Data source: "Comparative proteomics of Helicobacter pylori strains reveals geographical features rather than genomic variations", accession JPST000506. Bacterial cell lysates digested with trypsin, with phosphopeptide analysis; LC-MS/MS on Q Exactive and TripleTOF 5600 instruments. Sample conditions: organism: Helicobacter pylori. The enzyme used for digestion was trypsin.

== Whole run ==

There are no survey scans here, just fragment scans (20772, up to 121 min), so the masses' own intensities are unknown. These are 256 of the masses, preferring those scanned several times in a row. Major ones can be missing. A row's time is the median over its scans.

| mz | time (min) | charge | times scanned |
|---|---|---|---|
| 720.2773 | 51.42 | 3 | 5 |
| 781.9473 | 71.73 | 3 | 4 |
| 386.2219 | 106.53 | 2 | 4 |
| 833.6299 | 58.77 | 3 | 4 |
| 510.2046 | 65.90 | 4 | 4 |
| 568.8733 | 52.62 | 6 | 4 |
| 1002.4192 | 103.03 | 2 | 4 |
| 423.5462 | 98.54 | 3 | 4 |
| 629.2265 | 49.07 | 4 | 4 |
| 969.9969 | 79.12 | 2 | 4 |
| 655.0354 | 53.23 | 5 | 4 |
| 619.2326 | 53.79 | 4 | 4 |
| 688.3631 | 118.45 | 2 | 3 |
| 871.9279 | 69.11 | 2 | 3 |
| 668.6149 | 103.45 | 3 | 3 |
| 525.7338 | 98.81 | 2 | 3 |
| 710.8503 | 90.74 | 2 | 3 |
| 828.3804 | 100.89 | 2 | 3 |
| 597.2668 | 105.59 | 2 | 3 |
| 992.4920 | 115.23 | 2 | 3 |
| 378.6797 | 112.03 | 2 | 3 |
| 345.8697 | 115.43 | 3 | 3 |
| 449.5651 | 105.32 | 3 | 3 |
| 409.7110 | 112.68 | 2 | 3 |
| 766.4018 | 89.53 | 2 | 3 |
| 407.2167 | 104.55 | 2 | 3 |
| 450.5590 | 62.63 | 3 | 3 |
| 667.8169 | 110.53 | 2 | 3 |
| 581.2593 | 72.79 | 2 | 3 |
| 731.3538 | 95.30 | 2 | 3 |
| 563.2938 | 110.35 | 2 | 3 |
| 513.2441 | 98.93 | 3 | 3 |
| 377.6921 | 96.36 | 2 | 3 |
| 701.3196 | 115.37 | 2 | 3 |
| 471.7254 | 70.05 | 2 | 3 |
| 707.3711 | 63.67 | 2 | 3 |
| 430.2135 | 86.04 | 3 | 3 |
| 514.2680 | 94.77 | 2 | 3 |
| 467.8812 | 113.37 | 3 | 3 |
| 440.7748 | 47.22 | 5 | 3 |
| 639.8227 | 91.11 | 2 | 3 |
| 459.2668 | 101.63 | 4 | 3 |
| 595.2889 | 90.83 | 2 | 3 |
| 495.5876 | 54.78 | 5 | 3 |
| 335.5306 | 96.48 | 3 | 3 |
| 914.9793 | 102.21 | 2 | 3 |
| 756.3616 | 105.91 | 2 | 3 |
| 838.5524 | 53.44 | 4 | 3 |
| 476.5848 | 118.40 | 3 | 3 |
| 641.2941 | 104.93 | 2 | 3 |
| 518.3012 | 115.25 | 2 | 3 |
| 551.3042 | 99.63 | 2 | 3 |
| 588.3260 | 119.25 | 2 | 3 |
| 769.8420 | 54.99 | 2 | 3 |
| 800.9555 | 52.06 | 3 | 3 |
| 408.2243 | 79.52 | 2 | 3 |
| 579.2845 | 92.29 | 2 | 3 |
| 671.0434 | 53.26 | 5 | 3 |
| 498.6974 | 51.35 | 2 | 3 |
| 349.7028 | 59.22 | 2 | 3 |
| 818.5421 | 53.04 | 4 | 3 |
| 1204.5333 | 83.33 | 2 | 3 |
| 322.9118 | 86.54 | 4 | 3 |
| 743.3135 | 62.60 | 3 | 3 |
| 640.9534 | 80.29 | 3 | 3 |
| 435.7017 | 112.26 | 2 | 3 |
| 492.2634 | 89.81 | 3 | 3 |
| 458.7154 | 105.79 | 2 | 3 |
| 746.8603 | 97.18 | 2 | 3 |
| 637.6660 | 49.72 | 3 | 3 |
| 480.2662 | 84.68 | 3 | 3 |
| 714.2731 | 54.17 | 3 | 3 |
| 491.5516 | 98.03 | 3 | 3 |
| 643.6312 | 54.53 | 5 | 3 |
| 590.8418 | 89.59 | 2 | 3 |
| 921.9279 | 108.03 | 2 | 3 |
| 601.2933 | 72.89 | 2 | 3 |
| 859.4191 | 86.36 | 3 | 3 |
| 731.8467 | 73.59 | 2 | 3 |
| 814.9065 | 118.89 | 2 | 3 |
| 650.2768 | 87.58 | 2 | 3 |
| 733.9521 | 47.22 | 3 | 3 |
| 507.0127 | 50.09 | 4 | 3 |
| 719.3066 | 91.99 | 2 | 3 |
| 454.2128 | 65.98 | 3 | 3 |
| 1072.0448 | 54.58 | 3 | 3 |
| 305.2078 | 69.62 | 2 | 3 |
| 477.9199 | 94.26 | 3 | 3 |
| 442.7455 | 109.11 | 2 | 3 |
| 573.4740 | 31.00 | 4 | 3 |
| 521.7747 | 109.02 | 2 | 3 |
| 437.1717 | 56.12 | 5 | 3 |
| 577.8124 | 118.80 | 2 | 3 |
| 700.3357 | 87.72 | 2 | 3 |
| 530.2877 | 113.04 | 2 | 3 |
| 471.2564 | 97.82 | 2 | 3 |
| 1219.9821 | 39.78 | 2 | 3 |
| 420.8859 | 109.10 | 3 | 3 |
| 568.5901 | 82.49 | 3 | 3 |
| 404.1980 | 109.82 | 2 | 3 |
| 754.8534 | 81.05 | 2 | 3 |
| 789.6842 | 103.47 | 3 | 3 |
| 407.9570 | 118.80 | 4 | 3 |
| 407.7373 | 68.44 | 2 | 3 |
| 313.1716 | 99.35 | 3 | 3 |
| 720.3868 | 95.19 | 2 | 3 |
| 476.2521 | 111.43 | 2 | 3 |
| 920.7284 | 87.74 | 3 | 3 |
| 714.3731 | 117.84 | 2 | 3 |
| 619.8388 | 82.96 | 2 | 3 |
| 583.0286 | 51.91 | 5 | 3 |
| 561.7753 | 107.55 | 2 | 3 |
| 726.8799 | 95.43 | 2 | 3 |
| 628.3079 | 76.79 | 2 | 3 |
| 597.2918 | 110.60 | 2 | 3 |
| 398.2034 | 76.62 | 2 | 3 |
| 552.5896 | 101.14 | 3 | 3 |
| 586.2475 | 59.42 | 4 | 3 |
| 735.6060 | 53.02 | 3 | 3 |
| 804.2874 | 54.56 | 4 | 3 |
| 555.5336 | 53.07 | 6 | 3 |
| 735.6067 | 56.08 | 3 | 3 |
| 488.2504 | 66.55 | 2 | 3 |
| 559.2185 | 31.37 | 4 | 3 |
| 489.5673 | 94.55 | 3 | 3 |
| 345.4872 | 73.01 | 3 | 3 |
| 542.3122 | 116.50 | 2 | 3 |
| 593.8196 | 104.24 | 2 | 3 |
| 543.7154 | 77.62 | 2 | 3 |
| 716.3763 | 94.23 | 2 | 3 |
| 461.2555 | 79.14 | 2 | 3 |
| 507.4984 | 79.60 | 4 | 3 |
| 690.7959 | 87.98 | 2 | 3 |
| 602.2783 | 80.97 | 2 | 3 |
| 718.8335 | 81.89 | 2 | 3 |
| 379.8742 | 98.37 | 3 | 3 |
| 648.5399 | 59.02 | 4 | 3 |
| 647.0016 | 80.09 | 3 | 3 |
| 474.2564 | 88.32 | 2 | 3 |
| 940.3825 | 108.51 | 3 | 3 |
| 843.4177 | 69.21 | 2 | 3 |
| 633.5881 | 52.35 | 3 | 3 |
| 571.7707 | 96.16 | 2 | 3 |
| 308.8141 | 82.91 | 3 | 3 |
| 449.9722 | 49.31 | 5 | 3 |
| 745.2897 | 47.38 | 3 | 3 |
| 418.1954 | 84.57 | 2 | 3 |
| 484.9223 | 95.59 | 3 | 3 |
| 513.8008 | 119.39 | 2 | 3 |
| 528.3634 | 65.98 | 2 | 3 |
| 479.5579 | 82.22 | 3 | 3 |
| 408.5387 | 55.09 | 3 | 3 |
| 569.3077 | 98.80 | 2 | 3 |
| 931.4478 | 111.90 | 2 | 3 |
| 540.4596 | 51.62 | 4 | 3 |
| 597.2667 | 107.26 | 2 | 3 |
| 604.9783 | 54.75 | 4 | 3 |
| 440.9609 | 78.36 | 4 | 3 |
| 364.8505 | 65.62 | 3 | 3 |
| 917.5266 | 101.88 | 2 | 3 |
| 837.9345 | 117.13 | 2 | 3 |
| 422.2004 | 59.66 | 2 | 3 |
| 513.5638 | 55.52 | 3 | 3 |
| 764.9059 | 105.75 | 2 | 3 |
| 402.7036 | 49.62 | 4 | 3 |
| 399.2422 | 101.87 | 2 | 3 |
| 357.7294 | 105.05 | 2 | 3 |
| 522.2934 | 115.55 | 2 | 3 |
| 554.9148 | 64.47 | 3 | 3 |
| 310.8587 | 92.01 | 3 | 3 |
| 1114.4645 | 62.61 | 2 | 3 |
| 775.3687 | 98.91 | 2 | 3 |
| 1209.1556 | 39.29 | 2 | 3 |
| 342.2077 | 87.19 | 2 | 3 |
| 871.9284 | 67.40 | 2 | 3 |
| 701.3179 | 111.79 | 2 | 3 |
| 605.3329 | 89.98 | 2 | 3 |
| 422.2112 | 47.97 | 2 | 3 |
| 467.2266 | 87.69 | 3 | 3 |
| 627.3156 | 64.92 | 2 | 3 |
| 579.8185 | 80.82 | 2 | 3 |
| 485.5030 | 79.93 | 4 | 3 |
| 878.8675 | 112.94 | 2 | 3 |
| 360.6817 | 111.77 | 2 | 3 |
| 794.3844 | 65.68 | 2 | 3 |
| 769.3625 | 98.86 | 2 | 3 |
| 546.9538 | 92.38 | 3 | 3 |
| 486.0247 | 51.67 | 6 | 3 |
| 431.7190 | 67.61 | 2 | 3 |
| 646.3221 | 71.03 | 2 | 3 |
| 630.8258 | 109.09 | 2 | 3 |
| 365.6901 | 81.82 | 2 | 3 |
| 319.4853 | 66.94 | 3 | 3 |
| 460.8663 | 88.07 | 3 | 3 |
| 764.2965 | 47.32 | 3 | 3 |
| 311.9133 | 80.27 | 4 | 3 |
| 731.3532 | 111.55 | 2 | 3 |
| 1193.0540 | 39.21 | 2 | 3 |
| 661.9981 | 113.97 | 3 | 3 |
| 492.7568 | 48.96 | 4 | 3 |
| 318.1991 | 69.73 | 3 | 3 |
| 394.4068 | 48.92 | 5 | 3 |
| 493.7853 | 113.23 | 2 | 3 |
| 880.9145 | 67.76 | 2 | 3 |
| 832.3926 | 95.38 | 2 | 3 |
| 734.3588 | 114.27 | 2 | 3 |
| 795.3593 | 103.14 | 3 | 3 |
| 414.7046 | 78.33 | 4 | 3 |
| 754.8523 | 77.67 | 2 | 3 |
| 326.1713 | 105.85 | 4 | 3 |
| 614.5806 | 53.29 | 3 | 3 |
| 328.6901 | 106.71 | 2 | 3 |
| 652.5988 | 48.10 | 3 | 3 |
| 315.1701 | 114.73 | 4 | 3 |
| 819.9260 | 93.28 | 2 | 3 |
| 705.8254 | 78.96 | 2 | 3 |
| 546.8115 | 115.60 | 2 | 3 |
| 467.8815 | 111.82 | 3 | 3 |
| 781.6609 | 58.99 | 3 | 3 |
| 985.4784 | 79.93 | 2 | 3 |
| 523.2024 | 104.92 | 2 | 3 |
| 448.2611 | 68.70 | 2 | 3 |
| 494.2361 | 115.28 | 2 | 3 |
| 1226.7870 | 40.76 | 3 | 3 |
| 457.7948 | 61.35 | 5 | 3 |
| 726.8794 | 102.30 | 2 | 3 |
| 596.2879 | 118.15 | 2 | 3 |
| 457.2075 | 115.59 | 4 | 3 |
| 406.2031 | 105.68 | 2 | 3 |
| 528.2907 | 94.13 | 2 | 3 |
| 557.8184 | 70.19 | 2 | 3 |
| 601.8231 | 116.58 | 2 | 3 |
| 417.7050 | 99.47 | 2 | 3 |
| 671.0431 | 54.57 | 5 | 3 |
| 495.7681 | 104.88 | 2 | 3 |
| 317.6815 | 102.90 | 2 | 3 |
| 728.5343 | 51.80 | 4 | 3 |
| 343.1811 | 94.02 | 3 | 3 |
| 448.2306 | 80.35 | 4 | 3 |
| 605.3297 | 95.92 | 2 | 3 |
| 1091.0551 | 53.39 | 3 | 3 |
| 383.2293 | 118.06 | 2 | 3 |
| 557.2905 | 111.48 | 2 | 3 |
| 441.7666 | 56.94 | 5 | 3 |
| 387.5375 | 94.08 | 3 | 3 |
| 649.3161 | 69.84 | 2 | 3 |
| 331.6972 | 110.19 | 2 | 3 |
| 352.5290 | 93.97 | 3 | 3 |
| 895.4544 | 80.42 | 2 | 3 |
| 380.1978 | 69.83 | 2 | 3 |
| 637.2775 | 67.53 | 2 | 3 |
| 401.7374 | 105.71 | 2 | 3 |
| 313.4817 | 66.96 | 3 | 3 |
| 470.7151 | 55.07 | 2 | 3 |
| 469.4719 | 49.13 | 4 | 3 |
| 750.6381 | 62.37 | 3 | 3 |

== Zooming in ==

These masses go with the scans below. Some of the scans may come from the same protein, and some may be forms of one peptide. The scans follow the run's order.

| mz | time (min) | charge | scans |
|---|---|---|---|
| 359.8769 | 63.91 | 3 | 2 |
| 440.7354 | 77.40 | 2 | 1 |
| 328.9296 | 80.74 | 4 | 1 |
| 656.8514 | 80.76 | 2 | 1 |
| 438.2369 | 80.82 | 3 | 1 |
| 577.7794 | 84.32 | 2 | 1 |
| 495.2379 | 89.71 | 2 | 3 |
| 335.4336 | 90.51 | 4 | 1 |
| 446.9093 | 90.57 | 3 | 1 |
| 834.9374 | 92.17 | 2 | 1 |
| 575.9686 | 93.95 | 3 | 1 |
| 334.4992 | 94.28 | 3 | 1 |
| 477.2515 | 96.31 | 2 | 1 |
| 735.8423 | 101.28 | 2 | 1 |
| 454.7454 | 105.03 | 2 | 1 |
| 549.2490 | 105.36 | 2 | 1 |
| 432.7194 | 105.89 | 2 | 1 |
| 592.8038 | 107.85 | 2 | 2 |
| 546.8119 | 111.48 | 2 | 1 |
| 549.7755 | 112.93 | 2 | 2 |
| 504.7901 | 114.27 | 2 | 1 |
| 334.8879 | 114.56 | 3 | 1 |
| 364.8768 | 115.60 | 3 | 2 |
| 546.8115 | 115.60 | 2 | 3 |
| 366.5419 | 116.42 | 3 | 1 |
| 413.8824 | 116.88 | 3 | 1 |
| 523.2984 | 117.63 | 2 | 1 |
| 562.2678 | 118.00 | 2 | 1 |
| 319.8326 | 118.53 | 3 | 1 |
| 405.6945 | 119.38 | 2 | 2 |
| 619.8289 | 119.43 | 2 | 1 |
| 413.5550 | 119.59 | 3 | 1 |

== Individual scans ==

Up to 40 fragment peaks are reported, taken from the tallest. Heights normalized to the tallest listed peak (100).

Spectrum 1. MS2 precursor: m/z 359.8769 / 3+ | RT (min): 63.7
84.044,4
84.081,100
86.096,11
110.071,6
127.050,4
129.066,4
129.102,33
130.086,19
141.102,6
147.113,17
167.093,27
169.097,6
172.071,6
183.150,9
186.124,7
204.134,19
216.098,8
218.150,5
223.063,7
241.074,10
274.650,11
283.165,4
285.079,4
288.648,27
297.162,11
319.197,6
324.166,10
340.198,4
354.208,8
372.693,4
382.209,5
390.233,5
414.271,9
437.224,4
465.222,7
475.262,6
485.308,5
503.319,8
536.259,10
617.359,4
ID: KGNVH(cam)APIGK
Probability: 0.90
Peak identities: imm K-NH3 = 84.081; imm L/I = 86.096; imm H = 110.071; y1-H2O = 129.102; y1-NH3 = 130.086; y1 = 147.113; b2-NH3 = 169.097; b2 = 186.124; y2 = 204.134; b5-NH3^2 = 288.648; b5^2 = 297.162; b6-NH3^2 = 324.166; y6^2 = 340.198; b7-NH3^2 = 372.693; b4-NH3 = 382.209; y4 = 414.271; internal GNVH(cam) = 465.222; y9^2 = 475.262; y5 = 485.308

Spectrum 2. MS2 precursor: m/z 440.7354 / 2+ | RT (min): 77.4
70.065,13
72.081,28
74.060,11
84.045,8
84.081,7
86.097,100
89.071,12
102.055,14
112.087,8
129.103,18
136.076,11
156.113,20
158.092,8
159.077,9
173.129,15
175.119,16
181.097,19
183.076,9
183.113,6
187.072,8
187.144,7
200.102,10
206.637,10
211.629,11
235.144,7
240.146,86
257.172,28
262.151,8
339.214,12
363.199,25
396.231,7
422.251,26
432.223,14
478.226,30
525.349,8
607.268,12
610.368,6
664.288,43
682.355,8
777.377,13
ID: RLYESGR
Probability: 0.40
Could also be: REIYSGR 0.20
Peak identities (first sequence): imm E-H2O = 84.045; imm L/I = 86.097; imm E = 102.055; imm R-NH3 = 112.087; imm Y = 136.076; y1-NH3 = 158.092; y1 = 175.119; precursor-NH3^2 = 432.223

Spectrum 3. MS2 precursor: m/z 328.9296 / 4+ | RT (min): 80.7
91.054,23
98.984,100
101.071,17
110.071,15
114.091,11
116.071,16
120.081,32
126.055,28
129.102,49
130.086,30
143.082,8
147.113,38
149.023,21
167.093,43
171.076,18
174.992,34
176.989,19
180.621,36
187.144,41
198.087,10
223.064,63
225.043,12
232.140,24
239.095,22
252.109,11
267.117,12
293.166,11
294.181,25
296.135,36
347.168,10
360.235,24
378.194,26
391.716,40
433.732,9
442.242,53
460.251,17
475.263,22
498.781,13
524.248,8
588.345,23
ID: QSTITH(cam)IDGRK
Probability: 0.90
Peak identities: a1 = 101.071; imm H = 110.071; y1-H2O = 129.102; y1-NH3 = 130.086; y1 = 147.113; y3^2 = 180.621; b2-H2O = 198.087; y3 = 360.235; y6^2 = 391.716; y7-NH3^2 = 433.732; y7^2 = 442.242; y4 = 475.263; y8^2 = 498.781; internal TH(cam)ID = 524.248; y5 = 588.345

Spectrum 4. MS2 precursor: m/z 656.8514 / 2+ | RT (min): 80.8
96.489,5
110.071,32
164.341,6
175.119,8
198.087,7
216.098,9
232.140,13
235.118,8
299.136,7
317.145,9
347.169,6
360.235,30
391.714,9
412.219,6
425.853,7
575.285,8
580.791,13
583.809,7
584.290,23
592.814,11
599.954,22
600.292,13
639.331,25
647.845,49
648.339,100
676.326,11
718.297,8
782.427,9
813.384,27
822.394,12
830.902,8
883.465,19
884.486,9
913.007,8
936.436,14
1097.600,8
ID: QSTITH(cam)IDGRK
Probability: 0.60
Could also be: QSTITHID(cam)GRK 0.15
Peak identities (first sequence): imm H = 110.071; b2-H2O = 198.087; b2 = 216.098; b3-H2O = 299.136; b3 = 317.145; y3 = 360.235; y6^2 = 391.714; b4-H2O = 412.219; b10-NH3^2 = 575.285; b10^2 = 583.809; y10^2 = 592.814; precursor-H2O^2 = 647.845; precursor-NH3^2 = 648.339; y6 = 782.427; y7 = 883.465; b8-NH3 = 936.436; y9 = 1097.600

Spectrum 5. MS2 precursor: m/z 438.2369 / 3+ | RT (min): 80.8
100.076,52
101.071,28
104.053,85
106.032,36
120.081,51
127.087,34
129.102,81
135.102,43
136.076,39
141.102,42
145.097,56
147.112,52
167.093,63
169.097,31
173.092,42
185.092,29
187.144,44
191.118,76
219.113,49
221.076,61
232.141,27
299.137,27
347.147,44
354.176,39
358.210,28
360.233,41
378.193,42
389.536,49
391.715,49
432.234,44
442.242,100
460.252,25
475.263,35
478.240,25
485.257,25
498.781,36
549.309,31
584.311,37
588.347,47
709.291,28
The same neutral mass as scan 3, in a different charge state and at about the same time. Recurring here: scan 3's y1, y3, y4, y5, y6^2, y7^2 and y8^2.
ID: QSTITH(cam)IDGRK
Probability: 0.90
Peak identities: a1 = 101.071; y1-H2O = 129.102; y1 = 147.112; b3-H2O = 299.137; b6-H2O^2 = 354.176; y3 = 360.233; y6^2 = 391.715; precursor-H2O^3 = 432.234; y7^2 = 442.242; y4 = 475.263; y8^2 = 498.781; y9^2 = 549.309; y10-NH3^2 = 584.311; y5 = 588.347

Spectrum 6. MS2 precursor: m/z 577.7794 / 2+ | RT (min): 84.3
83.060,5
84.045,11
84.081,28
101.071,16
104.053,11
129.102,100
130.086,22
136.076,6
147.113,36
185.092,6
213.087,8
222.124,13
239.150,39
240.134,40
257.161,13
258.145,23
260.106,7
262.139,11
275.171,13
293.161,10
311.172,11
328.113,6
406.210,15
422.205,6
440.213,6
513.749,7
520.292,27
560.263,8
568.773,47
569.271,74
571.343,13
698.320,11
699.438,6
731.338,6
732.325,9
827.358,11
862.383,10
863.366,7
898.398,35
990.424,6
ID: QKAEEYMQK
Probability: 0.99
Peak identities: imm E-H2O = 84.045; imm K-NH3 = 84.081; a1 = 101.071; imm M = 104.053; y1-H2O = 129.102; y1-NH3 = 130.086; imm Y = 136.076; y1 = 147.113; b2-H2O = 239.150; b2-NH3 = 240.134; b2 = 257.161; y2-NH3 = 258.145; internal MQ = 260.106; y2 = 275.171; b3-NH3 = 311.172; y3 = 406.210; b4-NH3 = 440.213; y8^2 = 513.749; precursor-H2O^2 = 568.773; y4 = 569.271; y5 = 698.320; b6-H2O = 731.338; b6-NH3 = 732.325; y6 = 827.358; b7-H2O = 862.383; b7-NH3 = 863.366; y7 = 898.398

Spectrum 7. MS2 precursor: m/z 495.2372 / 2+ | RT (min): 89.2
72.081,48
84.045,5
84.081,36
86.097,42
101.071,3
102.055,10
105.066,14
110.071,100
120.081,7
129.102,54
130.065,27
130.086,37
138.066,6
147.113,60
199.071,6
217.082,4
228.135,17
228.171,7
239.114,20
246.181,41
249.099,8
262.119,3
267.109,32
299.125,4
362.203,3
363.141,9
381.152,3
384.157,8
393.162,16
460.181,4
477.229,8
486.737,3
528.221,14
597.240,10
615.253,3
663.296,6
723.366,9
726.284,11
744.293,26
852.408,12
ID: HENFSEVK
Probability: 0.99
Peak identities: imm V = 72.081; imm E-H2O = 84.045; imm K-NH3 = 84.081; imm E = 102.055; imm H = 110.071; imm F = 120.081; y1-H2O = 129.102; y1-NH3 = 130.086; y1 = 147.113; internal SE-H2O = 199.071; internal SE = 217.082; y2-H2O = 228.171; a2 = 239.114; y2 = 246.181; b2-H2O = 249.099; internal NF = 262.119; b2 = 267.109; b5-H2O^2 = 299.125; b3-H2O = 363.141; b3 = 381.152; b4 = 528.221; b5-H2O = 597.240; b5 = 615.253; y6 = 723.366; b6-H2O = 726.284; b6 = 744.293; y7 = 852.408

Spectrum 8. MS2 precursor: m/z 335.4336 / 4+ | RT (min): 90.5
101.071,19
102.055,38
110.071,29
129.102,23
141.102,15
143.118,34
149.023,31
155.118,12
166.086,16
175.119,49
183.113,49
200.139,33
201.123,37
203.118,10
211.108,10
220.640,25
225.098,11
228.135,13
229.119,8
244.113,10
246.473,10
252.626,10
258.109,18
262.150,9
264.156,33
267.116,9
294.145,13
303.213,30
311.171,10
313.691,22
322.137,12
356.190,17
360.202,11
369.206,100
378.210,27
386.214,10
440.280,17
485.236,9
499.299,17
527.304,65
ID: NIQEVEVSHKR
Probability: 0.99
Peak identities: imm Q = 101.071; imm E = 102.055; imm H = 110.071; y1 = 175.119; a2 = 200.139; internal EV-CO = 201.123; b2-NH3 = 211.108; y3^2 = 220.640; internal SH = 225.098; b2 = 228.135; internal EV = 229.119; internal QE = 258.109; y4^2 = 264.156; y2 = 303.213; y5^2 = 313.691; b3 = 356.190; y6-H2O^2 = 369.206; y6^2 = 378.210; b4 = 485.236; y4 = 527.304

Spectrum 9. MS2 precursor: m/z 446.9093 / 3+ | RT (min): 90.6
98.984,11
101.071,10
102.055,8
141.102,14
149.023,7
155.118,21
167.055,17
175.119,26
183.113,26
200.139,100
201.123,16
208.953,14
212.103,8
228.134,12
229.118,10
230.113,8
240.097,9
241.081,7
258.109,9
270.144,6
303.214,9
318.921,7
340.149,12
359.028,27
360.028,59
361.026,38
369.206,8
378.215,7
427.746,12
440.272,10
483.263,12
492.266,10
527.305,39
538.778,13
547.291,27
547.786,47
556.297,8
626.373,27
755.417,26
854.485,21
Same neutral mass as scan 8, in a different charge state and at about the same time. The peaks in common include that scan's b2, y1, y2, y4 and y6^2.
ID: NIQEVEVSHKR
Probability: 0.99
Peak identities: imm Q = 101.071; imm E = 102.055; y1 = 175.119; a2 = 200.139; internal EV-CO = 201.123; b2 = 228.134; internal EV = 229.118; internal QE-CO = 230.113; internal QE-H2O = 240.097; internal QE = 258.109; y2 = 303.214; y6-H2O^2 = 369.206; y6^2 = 378.215; y7^2 = 427.746; y3 = 440.272; y8-H2O^2 = 483.263; y8^2 = 492.266; y4 = 527.305; y9-H2O^2 = 547.291; y9-NH3^2 = 547.786; y9^2 = 556.297; y5 = 626.373; y6 = 755.417; y7 = 854.485

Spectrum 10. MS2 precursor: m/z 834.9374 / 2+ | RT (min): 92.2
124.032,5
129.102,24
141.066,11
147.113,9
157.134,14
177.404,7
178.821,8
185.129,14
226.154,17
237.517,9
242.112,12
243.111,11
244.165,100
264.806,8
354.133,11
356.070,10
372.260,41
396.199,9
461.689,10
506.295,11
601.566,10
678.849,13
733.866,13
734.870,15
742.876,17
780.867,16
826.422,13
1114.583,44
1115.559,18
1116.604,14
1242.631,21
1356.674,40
ID: ALQNQSDQNNAIKPK
Probability: 0.99
Peak identities: y1-H2O = 129.102; y1 = 147.113; a2 = 157.134; b2 = 185.129; y2-H2O = 226.154; internal QN = 243.111; y2 = 244.165; y3 = 372.260; y12^2 = 678.849; y13-H2O^2 = 733.866; y13^2 = 742.876; precursor-NH3^2 = 826.422; y10 = 1114.583; y12 = 1356.674

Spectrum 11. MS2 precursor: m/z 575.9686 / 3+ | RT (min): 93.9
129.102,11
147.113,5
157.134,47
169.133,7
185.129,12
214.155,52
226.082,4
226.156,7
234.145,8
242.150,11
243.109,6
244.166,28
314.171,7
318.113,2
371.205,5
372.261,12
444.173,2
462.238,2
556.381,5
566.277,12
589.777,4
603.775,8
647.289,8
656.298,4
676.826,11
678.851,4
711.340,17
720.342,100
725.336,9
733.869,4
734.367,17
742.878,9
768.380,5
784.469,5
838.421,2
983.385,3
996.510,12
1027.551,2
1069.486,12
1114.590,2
Against scan 10, this peptide measures about 57.02 Da heavier. The peaks in common include scan 10's y1, y2, y3, y10, y12^2 and y13^2. Moved by the same mass: that scan's b2 to 242.150.
ID: (cam)-ALQNQSDQNNAIKPK
Probability: 0.70
Peak identities: y1-H2O = 129.102; y1 = 147.113; a2 = 214.155; y2-H2O = 226.156; b2 = 242.150; y2 = 244.166; y3 = 372.261; y5 = 556.381; y12^2 = 678.851; y13-H2O^2 = 733.869; y13-NH3^2 = 734.367; y13^2 = 742.878; y7 = 784.469; y9 = 1027.551; y10 = 1114.590

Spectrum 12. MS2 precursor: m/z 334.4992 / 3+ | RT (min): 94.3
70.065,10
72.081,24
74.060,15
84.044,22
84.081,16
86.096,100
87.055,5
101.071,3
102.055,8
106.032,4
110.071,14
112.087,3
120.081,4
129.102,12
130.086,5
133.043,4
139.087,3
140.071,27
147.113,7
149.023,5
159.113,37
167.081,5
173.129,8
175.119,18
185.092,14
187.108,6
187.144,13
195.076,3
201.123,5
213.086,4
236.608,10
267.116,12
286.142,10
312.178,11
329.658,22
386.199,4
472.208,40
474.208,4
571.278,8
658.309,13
ID: ETLSVC(cam)HR
Probability: 0.99
Peak identities: imm V = 72.081; imm T = 74.060; imm E-H2O = 84.044; imm L/I = 86.096; a1 = 102.055; imm H = 110.071; imm R-NH3 = 112.087; imm C(cam) = 133.043; internal SV-CO = 159.113; internal LS-CO = 173.129; y1 = 175.119; internal SV = 187.108; internal LS = 201.123; b2-H2O = 213.086; y3^2 = 236.608; y4^2 = 286.142; y2 = 312.178; y5^2 = 329.658; y6^2 = 386.199; y3 = 472.208; y4 = 571.278; y5 = 658.309

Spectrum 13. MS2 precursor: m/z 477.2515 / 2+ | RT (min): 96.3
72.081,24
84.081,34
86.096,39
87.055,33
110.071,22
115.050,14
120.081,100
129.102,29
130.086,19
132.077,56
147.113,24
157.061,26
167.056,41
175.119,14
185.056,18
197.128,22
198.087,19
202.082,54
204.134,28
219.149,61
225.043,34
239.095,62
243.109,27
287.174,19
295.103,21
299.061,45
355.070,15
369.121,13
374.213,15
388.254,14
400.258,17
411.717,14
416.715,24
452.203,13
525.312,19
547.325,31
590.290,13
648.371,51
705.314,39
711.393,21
ID: (cam)-GQWHQLK
Probability: 0.80
Peak identities: imm K-NH3 = 84.081; imm L/I = 86.096; a1 = 87.055; imm H = 110.071; b1 = 115.050; y1-H2O = 129.102; y1-NH3 = 130.086; y1 = 147.113; b2 = 243.109; y3 = 388.254; y6-NH3^2 = 411.717; internal QWH = 452.203; y4 = 525.312; y5 = 711.393

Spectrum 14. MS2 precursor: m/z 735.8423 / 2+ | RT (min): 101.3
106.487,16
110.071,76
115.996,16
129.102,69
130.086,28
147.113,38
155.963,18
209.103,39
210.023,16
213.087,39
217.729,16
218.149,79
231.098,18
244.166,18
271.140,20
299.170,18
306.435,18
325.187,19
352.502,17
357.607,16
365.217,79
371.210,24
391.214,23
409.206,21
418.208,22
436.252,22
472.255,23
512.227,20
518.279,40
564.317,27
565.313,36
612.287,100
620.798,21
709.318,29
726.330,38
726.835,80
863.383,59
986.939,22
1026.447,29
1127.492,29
ID: ETITYHNPC(cam)HAK
Probability: 0.99
Peak identities: imm H = 110.071; y1-H2O = 129.102; y1-NH3 = 130.086; y1 = 147.113; internal HA = 209.103; b2-H2O = 213.087; y2 = 218.149; b2 = 231.098; y5 = 612.287; y10^2 = 620.798; y6-NH3 = 709.318; y6 = 726.330; precursor-H2O^2 = 726.835; y7 = 863.383; y8 = 1026.447; y9 = 1127.492

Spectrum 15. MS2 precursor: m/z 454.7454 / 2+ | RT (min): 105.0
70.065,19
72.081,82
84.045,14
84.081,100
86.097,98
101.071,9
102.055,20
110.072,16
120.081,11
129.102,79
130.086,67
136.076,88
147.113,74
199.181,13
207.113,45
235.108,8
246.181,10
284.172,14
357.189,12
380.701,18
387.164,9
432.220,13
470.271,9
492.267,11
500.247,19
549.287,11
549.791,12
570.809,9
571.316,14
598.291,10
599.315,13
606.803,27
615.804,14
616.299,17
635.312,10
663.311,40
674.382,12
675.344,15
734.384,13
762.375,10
ID: DRDLYVK
Probability: 0.85
Peak identities: imm V = 72.081; imm K-NH3 = 84.081; imm L/I = 86.097; y1-H2O = 129.102; y1-NH3 = 130.086; imm Y = 136.076; y1 = 147.113; y2 = 246.181; b3 = 387.164; b4 = 500.247; a5 = 635.312; b5 = 663.311; a6 = 734.384; b6 = 762.375

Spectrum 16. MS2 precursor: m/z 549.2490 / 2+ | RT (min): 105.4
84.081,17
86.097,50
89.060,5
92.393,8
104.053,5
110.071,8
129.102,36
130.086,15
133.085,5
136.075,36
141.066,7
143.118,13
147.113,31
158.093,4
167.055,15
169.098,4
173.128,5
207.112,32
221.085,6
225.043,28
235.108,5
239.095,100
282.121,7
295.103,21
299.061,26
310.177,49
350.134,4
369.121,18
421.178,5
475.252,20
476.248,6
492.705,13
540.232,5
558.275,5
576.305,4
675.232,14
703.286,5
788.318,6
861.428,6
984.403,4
ID: ISGHYDN(deam)YK
Probability: 0.99
Peak identities: imm K-NH3 = 84.081; imm L/I = 86.097; imm H = 110.071; y1-H2O = 129.102; y1-NH3 = 130.086; imm Y = 136.075; y1 = 147.113; a2 = 173.128; internal SGH = 282.121; y2 = 310.177; y8^2 = 492.705; y4 = 540.232; b5 = 558.275; y5 = 703.286; b7 = 788.318; y8 = 984.403

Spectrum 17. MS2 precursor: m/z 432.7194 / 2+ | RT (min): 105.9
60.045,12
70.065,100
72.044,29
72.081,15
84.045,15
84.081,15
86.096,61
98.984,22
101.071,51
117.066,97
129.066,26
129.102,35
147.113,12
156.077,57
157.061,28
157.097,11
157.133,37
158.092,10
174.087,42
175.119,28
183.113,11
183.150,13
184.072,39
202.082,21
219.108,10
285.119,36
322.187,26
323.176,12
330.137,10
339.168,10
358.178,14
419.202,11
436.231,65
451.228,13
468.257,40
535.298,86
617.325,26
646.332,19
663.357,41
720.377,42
ID: (cam)-SGQVNFR
Probability: 0.90
Peak identities: imm S = 60.045; imm V = 72.081; imm Q-NH3 = 84.045; imm Q = 101.071; a1 = 117.066; y1-NH3 = 158.092; a2 = 174.087; y1 = 175.119; b2-H2O = 184.072; b2 = 202.082; y2 = 322.187; b3 = 330.137; y3-NH3 = 419.202; y3 = 436.231; y4 = 535.298; y5-NH3 = 646.332; y5 = 663.357; y6 = 720.377

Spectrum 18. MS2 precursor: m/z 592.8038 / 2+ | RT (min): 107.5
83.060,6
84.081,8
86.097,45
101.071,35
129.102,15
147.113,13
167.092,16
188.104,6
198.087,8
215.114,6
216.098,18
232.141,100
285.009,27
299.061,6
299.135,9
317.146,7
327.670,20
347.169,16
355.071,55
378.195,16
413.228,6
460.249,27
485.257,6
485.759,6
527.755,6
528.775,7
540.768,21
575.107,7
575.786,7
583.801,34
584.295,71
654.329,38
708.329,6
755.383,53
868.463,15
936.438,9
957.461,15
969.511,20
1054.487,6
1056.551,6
Relative to scan 5, this peptide measures about 128.10 Da lighter. Shifted by that mass, divided by the ion's charge: that scan's y3 to 232.141 (y2 here), y4 to 347.169 (y3 here), y5 to 460.249 (y4 here), y6^2 to 327.670 (y5^2 here), y7^2 to 378.195 (y6^2 here).
ID: QSTITH(cam)IDGR
Probability: 0.90
Peak identities: imm L/I = 86.097; a1 = 101.071; a2 = 188.104; b2-H2O = 198.087; y2-NH3 = 215.114; b2 = 216.098; y2 = 232.141; b3-H2O = 299.135; b3 = 317.146; y5^2 = 327.670; y3 = 347.169; y6^2 = 378.195; y4 = 460.249; y8^2 = 485.257; y8^2 iso1 = 485.759; y9^2 = 528.775; precursor-H2O^2 = 583.801; precursor-NH3^2 = 584.295; y5 = 654.329; b6-NH3 = 708.329; y6 = 755.383; y7 = 868.463; b8-NH3 = 936.438; y8 = 969.511; y9 = 1056.551

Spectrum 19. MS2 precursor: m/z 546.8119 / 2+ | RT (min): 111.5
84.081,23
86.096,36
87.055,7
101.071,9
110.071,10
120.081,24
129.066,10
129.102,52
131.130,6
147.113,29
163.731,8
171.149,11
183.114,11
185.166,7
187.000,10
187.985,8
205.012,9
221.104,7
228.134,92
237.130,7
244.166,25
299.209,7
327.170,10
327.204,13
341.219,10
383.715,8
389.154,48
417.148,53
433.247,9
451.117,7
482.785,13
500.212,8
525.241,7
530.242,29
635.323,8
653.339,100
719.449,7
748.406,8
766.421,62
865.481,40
ID: GAVVLPH(cam)GTGK
Probability: 0.70
Peak identities: imm K-NH3 = 84.081; imm L/I = 86.096; a2 = 101.071; imm H = 110.071; b2 = 129.066; y1-H2O = 129.102; y1 = 147.113; b3 = 228.134; a4 = 299.209; y6^2 = 327.170; b4 = 327.204; y7^2 = 383.715; y8^2 = 433.247; y9^2 = 482.785; y6-H2O = 635.323; y6 = 653.339; y7-H2O = 748.406; y7 = 766.421; y8 = 865.481

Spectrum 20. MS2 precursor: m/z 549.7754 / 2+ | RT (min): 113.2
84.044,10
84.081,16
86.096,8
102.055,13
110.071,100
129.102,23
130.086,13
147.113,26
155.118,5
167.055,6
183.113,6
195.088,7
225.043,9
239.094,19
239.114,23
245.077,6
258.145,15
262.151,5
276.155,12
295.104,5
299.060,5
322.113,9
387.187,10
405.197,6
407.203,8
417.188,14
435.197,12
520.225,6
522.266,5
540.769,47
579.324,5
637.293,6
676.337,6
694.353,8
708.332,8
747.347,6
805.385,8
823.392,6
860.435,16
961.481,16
ID: HTLNLDEEK
Probability: 0.99
Peak identities: imm E-H2O = 84.044; imm K-NH3 = 84.081; imm L/I = 86.096; imm E = 102.055; imm H = 110.071; y1-H2O = 129.102; y1-NH3 = 130.086; y1 = 147.113; b2 = 239.114; internal DE = 245.077; y2-H2O = 258.145; y2 = 276.155; y3-H2O = 387.187; y3 = 405.197; y4 = 520.225; precursor-H2O^2 = 540.769; b5 = 579.324; b6-H2O = 676.337; b6 = 694.353; y6 = 747.347; b7-H2O = 805.385; b7 = 823.392; y7 = 860.435; y8 = 961.481

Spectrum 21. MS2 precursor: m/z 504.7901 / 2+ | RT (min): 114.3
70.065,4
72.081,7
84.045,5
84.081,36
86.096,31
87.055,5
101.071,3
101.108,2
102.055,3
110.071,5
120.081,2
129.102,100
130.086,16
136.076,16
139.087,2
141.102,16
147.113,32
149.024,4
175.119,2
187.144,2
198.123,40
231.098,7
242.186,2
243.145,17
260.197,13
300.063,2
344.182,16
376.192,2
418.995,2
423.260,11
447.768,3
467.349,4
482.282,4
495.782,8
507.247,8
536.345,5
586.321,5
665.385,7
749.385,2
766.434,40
ID: (cam)-GKTEIYLK
Probability: 0.80
Could also be: GK(cam)TEIYLK 0.05
Peak identities (first sequence): imm E-H2O = 84.045; imm K-NH3 = 84.081; imm L/I = 86.096; a1 = 87.055; imm K = 101.108; imm E = 102.055; y1-H2O = 129.102; y1-NH3 = 130.086; imm Y = 136.076; y1 = 147.113; internal TE = 231.098; y2-H2O = 242.186; b2 = 243.145; y2 = 260.197; internal TEI = 344.182; y3 = 423.260; y7^2 = 447.768; precursor-H2O^2 = 495.782; internal TEIY = 507.247; y4 = 536.345; b5 = 586.321; y5 = 665.385; b6 = 749.385; y6 = 766.434

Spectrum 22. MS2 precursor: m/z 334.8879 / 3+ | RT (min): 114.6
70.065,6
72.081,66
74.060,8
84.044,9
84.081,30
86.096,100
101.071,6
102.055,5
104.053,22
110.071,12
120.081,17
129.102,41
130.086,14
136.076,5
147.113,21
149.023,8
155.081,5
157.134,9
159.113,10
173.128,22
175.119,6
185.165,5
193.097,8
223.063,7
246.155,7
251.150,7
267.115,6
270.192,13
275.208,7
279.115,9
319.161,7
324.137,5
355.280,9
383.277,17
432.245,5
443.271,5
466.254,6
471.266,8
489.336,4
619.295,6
ID: RLIMTIKK
Probability: 0.98
Peak identities: y1^2 = 74.060; imm K-NH3 = 84.081; imm L/I = 86.096; imm M = 104.053; y1-H2O = 129.102; y1-NH3 = 130.086; y1 = 147.113; b2 = 270.192; y2 = 275.208; a3 = 355.280; b3 = 383.277; y4 = 489.336

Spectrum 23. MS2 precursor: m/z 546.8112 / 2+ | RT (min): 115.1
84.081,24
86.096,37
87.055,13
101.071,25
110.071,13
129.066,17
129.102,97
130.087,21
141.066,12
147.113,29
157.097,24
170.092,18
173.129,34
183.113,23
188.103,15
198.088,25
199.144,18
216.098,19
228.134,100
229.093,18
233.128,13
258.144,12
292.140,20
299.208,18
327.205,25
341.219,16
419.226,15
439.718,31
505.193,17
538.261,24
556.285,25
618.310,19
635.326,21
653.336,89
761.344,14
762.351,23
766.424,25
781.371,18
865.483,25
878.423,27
ID: GAVVLPH(cam)GTGK
Probability: 0.35
Peak identities: imm K-NH3 = 84.081; imm L/I = 86.096; a2 = 101.071; imm H = 110.071; b2 = 129.066; y1-H2O = 129.102; y1-NH3 = 130.087; y1 = 147.113; internal GTG-H2O = 198.088; internal VV = 199.144; internal GTG = 216.098; b3 = 228.134; internal PH(cam) = 292.140; a4 = 299.208; b4 = 327.205; y5 = 556.285; y6-H2O = 635.326; y6 = 653.336; y7 = 766.424; y8 = 865.483

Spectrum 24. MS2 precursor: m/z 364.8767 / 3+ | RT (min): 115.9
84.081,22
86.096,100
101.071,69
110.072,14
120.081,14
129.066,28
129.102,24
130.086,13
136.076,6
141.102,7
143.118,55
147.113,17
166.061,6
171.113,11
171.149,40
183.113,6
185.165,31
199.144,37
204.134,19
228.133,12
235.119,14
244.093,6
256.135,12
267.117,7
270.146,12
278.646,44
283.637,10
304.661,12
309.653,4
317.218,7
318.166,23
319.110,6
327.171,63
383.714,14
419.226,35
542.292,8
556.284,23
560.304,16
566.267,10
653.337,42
ID: GAVVLPH(cam)GTGK
Probability: 0.30
Peak identities: imm K-NH3 = 84.081; imm L/I = 86.096; a2 = 101.071; imm H = 110.072; b2 = 129.066; y1-H2O = 129.102; y1-NH3 = 130.086; internal AV-CO = 143.118; y1 = 147.113; internal AV = 171.113; internal VV-CO = 171.149; internal VV = 199.144; y2 = 204.134; b3 = 228.133; y5^2 = 278.646; y6-H2O^2 = 318.166; y6^2 = 327.171; y7^2 = 383.714; y5 = 556.284; y6 = 653.337

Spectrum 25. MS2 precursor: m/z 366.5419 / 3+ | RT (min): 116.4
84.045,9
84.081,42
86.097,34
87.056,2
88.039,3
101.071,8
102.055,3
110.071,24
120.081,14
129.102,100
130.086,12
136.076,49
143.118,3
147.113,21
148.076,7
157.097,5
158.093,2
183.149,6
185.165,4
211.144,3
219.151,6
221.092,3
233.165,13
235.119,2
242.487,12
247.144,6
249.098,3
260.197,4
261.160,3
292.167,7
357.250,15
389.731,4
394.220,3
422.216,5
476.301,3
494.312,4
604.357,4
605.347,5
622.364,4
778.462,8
ID: (cam)-VYGVQHPIK
Probability: 0.90
Peak identities: imm Q-NH3 = 84.045; imm K-NH3 = 84.081; imm L/I = 86.097; imm Q = 101.071; imm H = 110.071; a1 = 129.102; y1-NH3 = 130.086; imm Y = 136.076; y1 = 147.113; b1 = 157.097; internal PI-CO = 183.149; internal PI = 211.144; internal YG = 221.092; internal HP = 235.119; y2 = 260.197; a2 = 292.167; y3 = 357.250; y7^2 = 389.731; internal GVQH = 422.216; y4-H2O = 476.301; y4 = 494.312; y5-NH3 = 605.347; y5 = 622.364; y7 = 778.462

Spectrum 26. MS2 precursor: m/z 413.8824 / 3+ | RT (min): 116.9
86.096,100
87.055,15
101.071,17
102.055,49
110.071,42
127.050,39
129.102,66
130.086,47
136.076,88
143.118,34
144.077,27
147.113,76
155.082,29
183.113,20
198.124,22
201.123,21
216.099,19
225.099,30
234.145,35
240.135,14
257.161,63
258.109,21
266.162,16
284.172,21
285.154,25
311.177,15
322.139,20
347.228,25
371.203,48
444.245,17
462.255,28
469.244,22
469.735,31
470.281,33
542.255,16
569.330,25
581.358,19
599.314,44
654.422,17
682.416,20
ID: (cam)-NIQEVEVSHK
Probability: 0.70
Peak identities: imm L/I = 86.096; imm N = 87.055; imm Q = 101.071; imm E = 102.055; imm H = 110.071; y1-H2O = 129.102; y1-NH3 = 130.086; a1 = 144.077; y1 = 147.113; internal SH = 225.099; a2 = 257.161; internal QE = 258.109; y2-H2O = 266.162; y2 = 284.172; b2 = 285.154; y3 = 371.203; y8-H2O^2 = 469.244; y8-NH3^2 = 469.735; b4 = 542.255; y5 = 599.314

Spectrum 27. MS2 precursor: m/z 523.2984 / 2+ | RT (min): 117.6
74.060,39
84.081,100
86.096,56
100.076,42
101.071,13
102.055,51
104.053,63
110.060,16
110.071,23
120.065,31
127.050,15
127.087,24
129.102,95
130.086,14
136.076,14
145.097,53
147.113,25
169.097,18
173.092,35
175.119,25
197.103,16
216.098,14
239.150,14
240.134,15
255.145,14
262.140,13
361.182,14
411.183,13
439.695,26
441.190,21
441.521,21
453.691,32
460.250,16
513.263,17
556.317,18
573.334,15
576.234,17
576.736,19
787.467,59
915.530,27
ID: GRYIGQVPR
Probability: 0.90
Peak identities: imm L/I = 86.096; imm Q = 101.071; imm Y = 136.076; y1 = 175.119; b2-NH3 = 197.103; y2-NH3 = 255.145; y5 = 556.317

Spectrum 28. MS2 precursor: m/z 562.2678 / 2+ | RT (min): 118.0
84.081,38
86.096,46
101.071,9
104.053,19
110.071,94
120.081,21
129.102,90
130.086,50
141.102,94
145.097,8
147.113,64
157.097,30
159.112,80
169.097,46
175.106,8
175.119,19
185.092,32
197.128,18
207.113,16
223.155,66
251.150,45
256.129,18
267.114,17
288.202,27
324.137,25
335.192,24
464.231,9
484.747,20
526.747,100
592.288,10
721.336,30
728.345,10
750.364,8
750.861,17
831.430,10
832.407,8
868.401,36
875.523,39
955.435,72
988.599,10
ID: APSFEQQ(deam)STK
Probability: 0.80
Could also be: APSFEQ(deam)QSTK 0.15
Peak identities (first sequence): imm K-NH3 = 84.081; imm Q = 101.071; imm F = 120.081; y1-H2O = 129.102; y1-NH3 = 130.086; a2 = 141.102; y1 = 147.113; internal PS-CO = 157.097; b2 = 169.097; internal PS = 185.092; b3 = 256.129; y3 = 335.192; y4 = 464.231; y9^2 = 526.747; y5 = 592.288; y6 = 721.336; y7 = 868.401; y8 = 955.435

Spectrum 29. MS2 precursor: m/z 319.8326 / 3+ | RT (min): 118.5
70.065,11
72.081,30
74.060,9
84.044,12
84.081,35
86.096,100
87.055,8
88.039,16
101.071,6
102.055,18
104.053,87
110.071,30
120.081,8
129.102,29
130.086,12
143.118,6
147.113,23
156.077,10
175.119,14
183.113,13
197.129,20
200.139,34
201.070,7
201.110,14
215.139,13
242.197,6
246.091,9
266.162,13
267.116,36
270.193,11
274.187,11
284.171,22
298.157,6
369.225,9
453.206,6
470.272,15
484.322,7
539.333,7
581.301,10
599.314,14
ID: MNLESVHK
Probability: 0.99
Peak identities: imm V = 72.081; y1^2 = 74.060; imm E-H2O = 84.044; imm K-NH3 = 84.081; imm L/I = 86.096; imm N = 87.055; imm E = 102.055; imm M = 104.053; imm H = 110.071; y1-H2O = 129.102; y1-NH3 = 130.086; y1 = 147.113; b2 = 246.091; y2-H2O = 266.162; y2 = 284.171; internal ESVH = 453.206; y4 = 470.272; y5-H2O = 581.301; y5 = 599.314

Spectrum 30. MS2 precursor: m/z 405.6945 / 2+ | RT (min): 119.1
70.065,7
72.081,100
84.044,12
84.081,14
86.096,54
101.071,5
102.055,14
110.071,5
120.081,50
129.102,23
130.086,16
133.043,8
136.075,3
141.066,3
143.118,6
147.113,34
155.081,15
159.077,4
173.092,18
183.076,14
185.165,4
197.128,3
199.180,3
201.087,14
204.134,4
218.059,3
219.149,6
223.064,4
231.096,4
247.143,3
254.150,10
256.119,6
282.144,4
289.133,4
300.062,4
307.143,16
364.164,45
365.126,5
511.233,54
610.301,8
ID: EAVFGC(cam)K
Probability: 0.99
Peak identities: imm V = 72.081; imm E-H2O = 84.044; imm K-NH3 = 84.081; a1 = 102.055; imm F = 120.081; y1-H2O = 129.102; y1-NH3 = 130.086; imm C(cam) = 133.043; y1 = 147.113; a2 = 173.092; b2-H2O = 183.076; b2 = 201.087; internal GC(cam) = 218.059; internal VF-CO = 219.149; internal VF = 247.143; y4^2 = 256.119; b3-H2O = 282.144; y2-H2O = 289.133; y2 = 307.143; y3 = 364.164; internal FGC(cam) = 365.126; y4 = 511.233; y5 = 610.301

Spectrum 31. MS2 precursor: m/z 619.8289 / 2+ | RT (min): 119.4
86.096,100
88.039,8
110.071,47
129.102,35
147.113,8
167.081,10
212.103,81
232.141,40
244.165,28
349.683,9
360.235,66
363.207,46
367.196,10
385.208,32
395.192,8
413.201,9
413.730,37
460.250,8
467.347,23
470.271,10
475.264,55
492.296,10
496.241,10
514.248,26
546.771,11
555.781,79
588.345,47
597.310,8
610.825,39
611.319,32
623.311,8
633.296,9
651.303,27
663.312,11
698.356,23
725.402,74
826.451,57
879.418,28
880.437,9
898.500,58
Relative to scan 5, the neutral mass is about 74.05 Da lighter. The peaks in common include that scan's y1, y3, y4 and y5.
ID: (pyro)-QSTITHIDGRK
Probability: 0.99
Peak identities: imm L/I = 86.096; imm D = 88.039; imm H = 110.071; y1-H2O = 129.102; y1 = 147.113; y3 = 360.235; y6^2 = 363.207; a4 = 385.208; b4-H2O = 395.192; b4 = 413.201; y7^2 = 413.730; y8^2 = 470.271; y4 = 475.264; b5-H2O = 496.241; b5 = 514.248; b10^2 = 546.771; y5 = 588.345; precursor-H2O^2 = 610.825; precursor-NH3^2 = 611.319; a6 = 623.311; b6-H2O = 633.296; b6 = 651.303; y6 = 725.402; y7 = 826.451; b8 = 879.418

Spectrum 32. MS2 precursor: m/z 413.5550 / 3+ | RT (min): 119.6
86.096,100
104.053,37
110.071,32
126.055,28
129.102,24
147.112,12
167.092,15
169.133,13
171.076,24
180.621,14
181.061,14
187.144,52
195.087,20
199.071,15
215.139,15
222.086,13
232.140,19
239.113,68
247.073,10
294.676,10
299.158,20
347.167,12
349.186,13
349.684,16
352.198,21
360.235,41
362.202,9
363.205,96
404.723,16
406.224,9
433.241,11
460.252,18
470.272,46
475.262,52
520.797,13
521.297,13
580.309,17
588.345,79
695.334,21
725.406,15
Same neutral mass as scan 31, in a different charge state and at about the same time. Recurring here: that scan's y1, y3, y4, y5, y6, y6^2 and y8^2.
ID: (pyro)-QSTITHIDGRK
Probability: 0.99
Peak identities: imm L/I = 86.096; imm H = 110.071; y1-H2O = 129.102; y1 = 147.112; a2 = 171.076; y3^2 = 180.621; b2-H2O = 181.061; internal TI-CO = 187.144; b2 = 199.071; internal TI = 215.139; internal TH = 239.113; y5^2 = 294.676; internal ITH = 352.198; y3 = 360.235; y6^2 = 363.205; y7-H2O^2 = 404.723; y8^2 = 470.272; y4 = 475.262; y9^2 = 520.797; y9^2 iso1 = 521.297; y5 = 588.345; y6 = 725.406

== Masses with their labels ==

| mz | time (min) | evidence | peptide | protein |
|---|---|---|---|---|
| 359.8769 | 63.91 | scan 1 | KGNVH(cam)APIGK | rplA |
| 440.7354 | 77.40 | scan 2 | RLYESGR (only a guess) | - |
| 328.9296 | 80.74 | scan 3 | QSTITH(cam)IDGRK | rplR |
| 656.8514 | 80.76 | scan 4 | QSTITH(cam)IDGRK (uncertain) | rplR, if the peptide is right |
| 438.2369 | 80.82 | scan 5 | QSTITH(cam)IDGRK | rplR |
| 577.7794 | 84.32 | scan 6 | QKAEEYMQK | beta-lactamase (A0AB36KBJ5) |
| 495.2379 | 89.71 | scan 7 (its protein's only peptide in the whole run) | HENFSEVK | Molecular chaperone DnaJ (A0ABD6QV42) (rests on one peptide) |
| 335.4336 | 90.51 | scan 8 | NIQEVEVSHKR | pgk |
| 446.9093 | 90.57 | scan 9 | NIQEVEVSHKR | pgk |
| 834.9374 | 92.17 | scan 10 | ALQNQSDQNNAIKPK | SurA protein (A0A4Y4XKU2) |
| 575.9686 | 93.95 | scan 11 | (cam)-ALQNQSDQNNAIKPK (uncertain) | SurA protein (A0A4Y4XKU2), if the peptide is right |
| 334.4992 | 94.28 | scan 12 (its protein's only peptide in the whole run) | ETLSVC(cam)HR | lptB (rests on one peptide) |
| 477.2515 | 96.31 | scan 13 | (cam)-GQWHQLK (uncertain) | ccoN, if the peptide is right |
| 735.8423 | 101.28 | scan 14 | ETITYHNPC(cam)HAK | Glycolate oxidase iron-sulfur subunit (A0A438PU46) |
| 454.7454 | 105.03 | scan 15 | DRDLYVK | a variant or close relative of Glycolate oxidase iron-sulfur subunit (A0A438PU46) |
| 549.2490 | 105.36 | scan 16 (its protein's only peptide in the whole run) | ISGHYDN(deam)YK | thrS (rests on one peptide) |
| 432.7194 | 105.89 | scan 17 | (cam)-SGQVNFR | rplA |
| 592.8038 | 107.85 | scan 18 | QSTITH(cam)IDGR | rplR |
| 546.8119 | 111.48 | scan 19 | GAVVLPH(cam)GTGK (uncertain) | rplA, if the peptide is right |
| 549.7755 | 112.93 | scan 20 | HTLNLDEEK | pepF1 |
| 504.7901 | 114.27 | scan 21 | (cam)-GKTEIYLK (site uncertain) | gyrB |
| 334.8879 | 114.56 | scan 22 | RLIMTIKK | gyrB |
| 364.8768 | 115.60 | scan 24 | GAVVLPH(cam)GTGK (only a guess) | rplA, if the peptide is right |
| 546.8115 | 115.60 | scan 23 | GAVVLPH(cam)GTGK (only a guess) | rplA, if the peptide is right |
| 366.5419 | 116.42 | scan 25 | (cam)-VYGVQHPIK | nrdB |
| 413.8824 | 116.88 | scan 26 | (cam)-NIQEVEVSHK (uncertain) | pgk, if the peptide is right |
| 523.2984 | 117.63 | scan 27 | GRYIGQVPR | Nickel-dependent hydrogenase large subunit (A0AAE7P6V7) |
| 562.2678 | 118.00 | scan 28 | APSFEQQ(deam)STK (site uncertain) | atpD |
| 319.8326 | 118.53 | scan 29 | MNLESVHK | a variant or close relative of ATP-dependent metallopeptidase FtsH/Yme1/Tma family protein (A0AAW9KCV8) |
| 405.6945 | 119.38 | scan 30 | EAVFGC(cam)K | dnaJ |
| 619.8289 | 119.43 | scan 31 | (pyro)-QSTITHIDGRK | rplR |
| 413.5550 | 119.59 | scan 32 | (pyro)-QSTITHIDGRK | rplR |

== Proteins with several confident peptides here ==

- Scans 1 and 17: 2 peptides of Large ribosomal subunit protein uL1 (rplA, P56029). These scans cover residues 159-165 and 169-178 of its 234 residues. Scans 19, 23 and 24 may belong here too.
- Scans 3, 5, 18, 31 and 32: 2 peptides of Large ribosomal subunit protein uL18 (rplR, P56043). These scans cover residues 53-63 of its 119 residues. Scan 4 may belong here too.
- Scans 14 and 15: 2 peptides of Glycolate oxidase iron-sulfur subunit (ECC12_03865, A0A438PU46) or of its close relatives.
- Scans 21 and 22: 2 peptides of DNA gyrase subunit B (gyrB, P55992). These scans cover residues 127-134 and 537-544 of its 773 residues.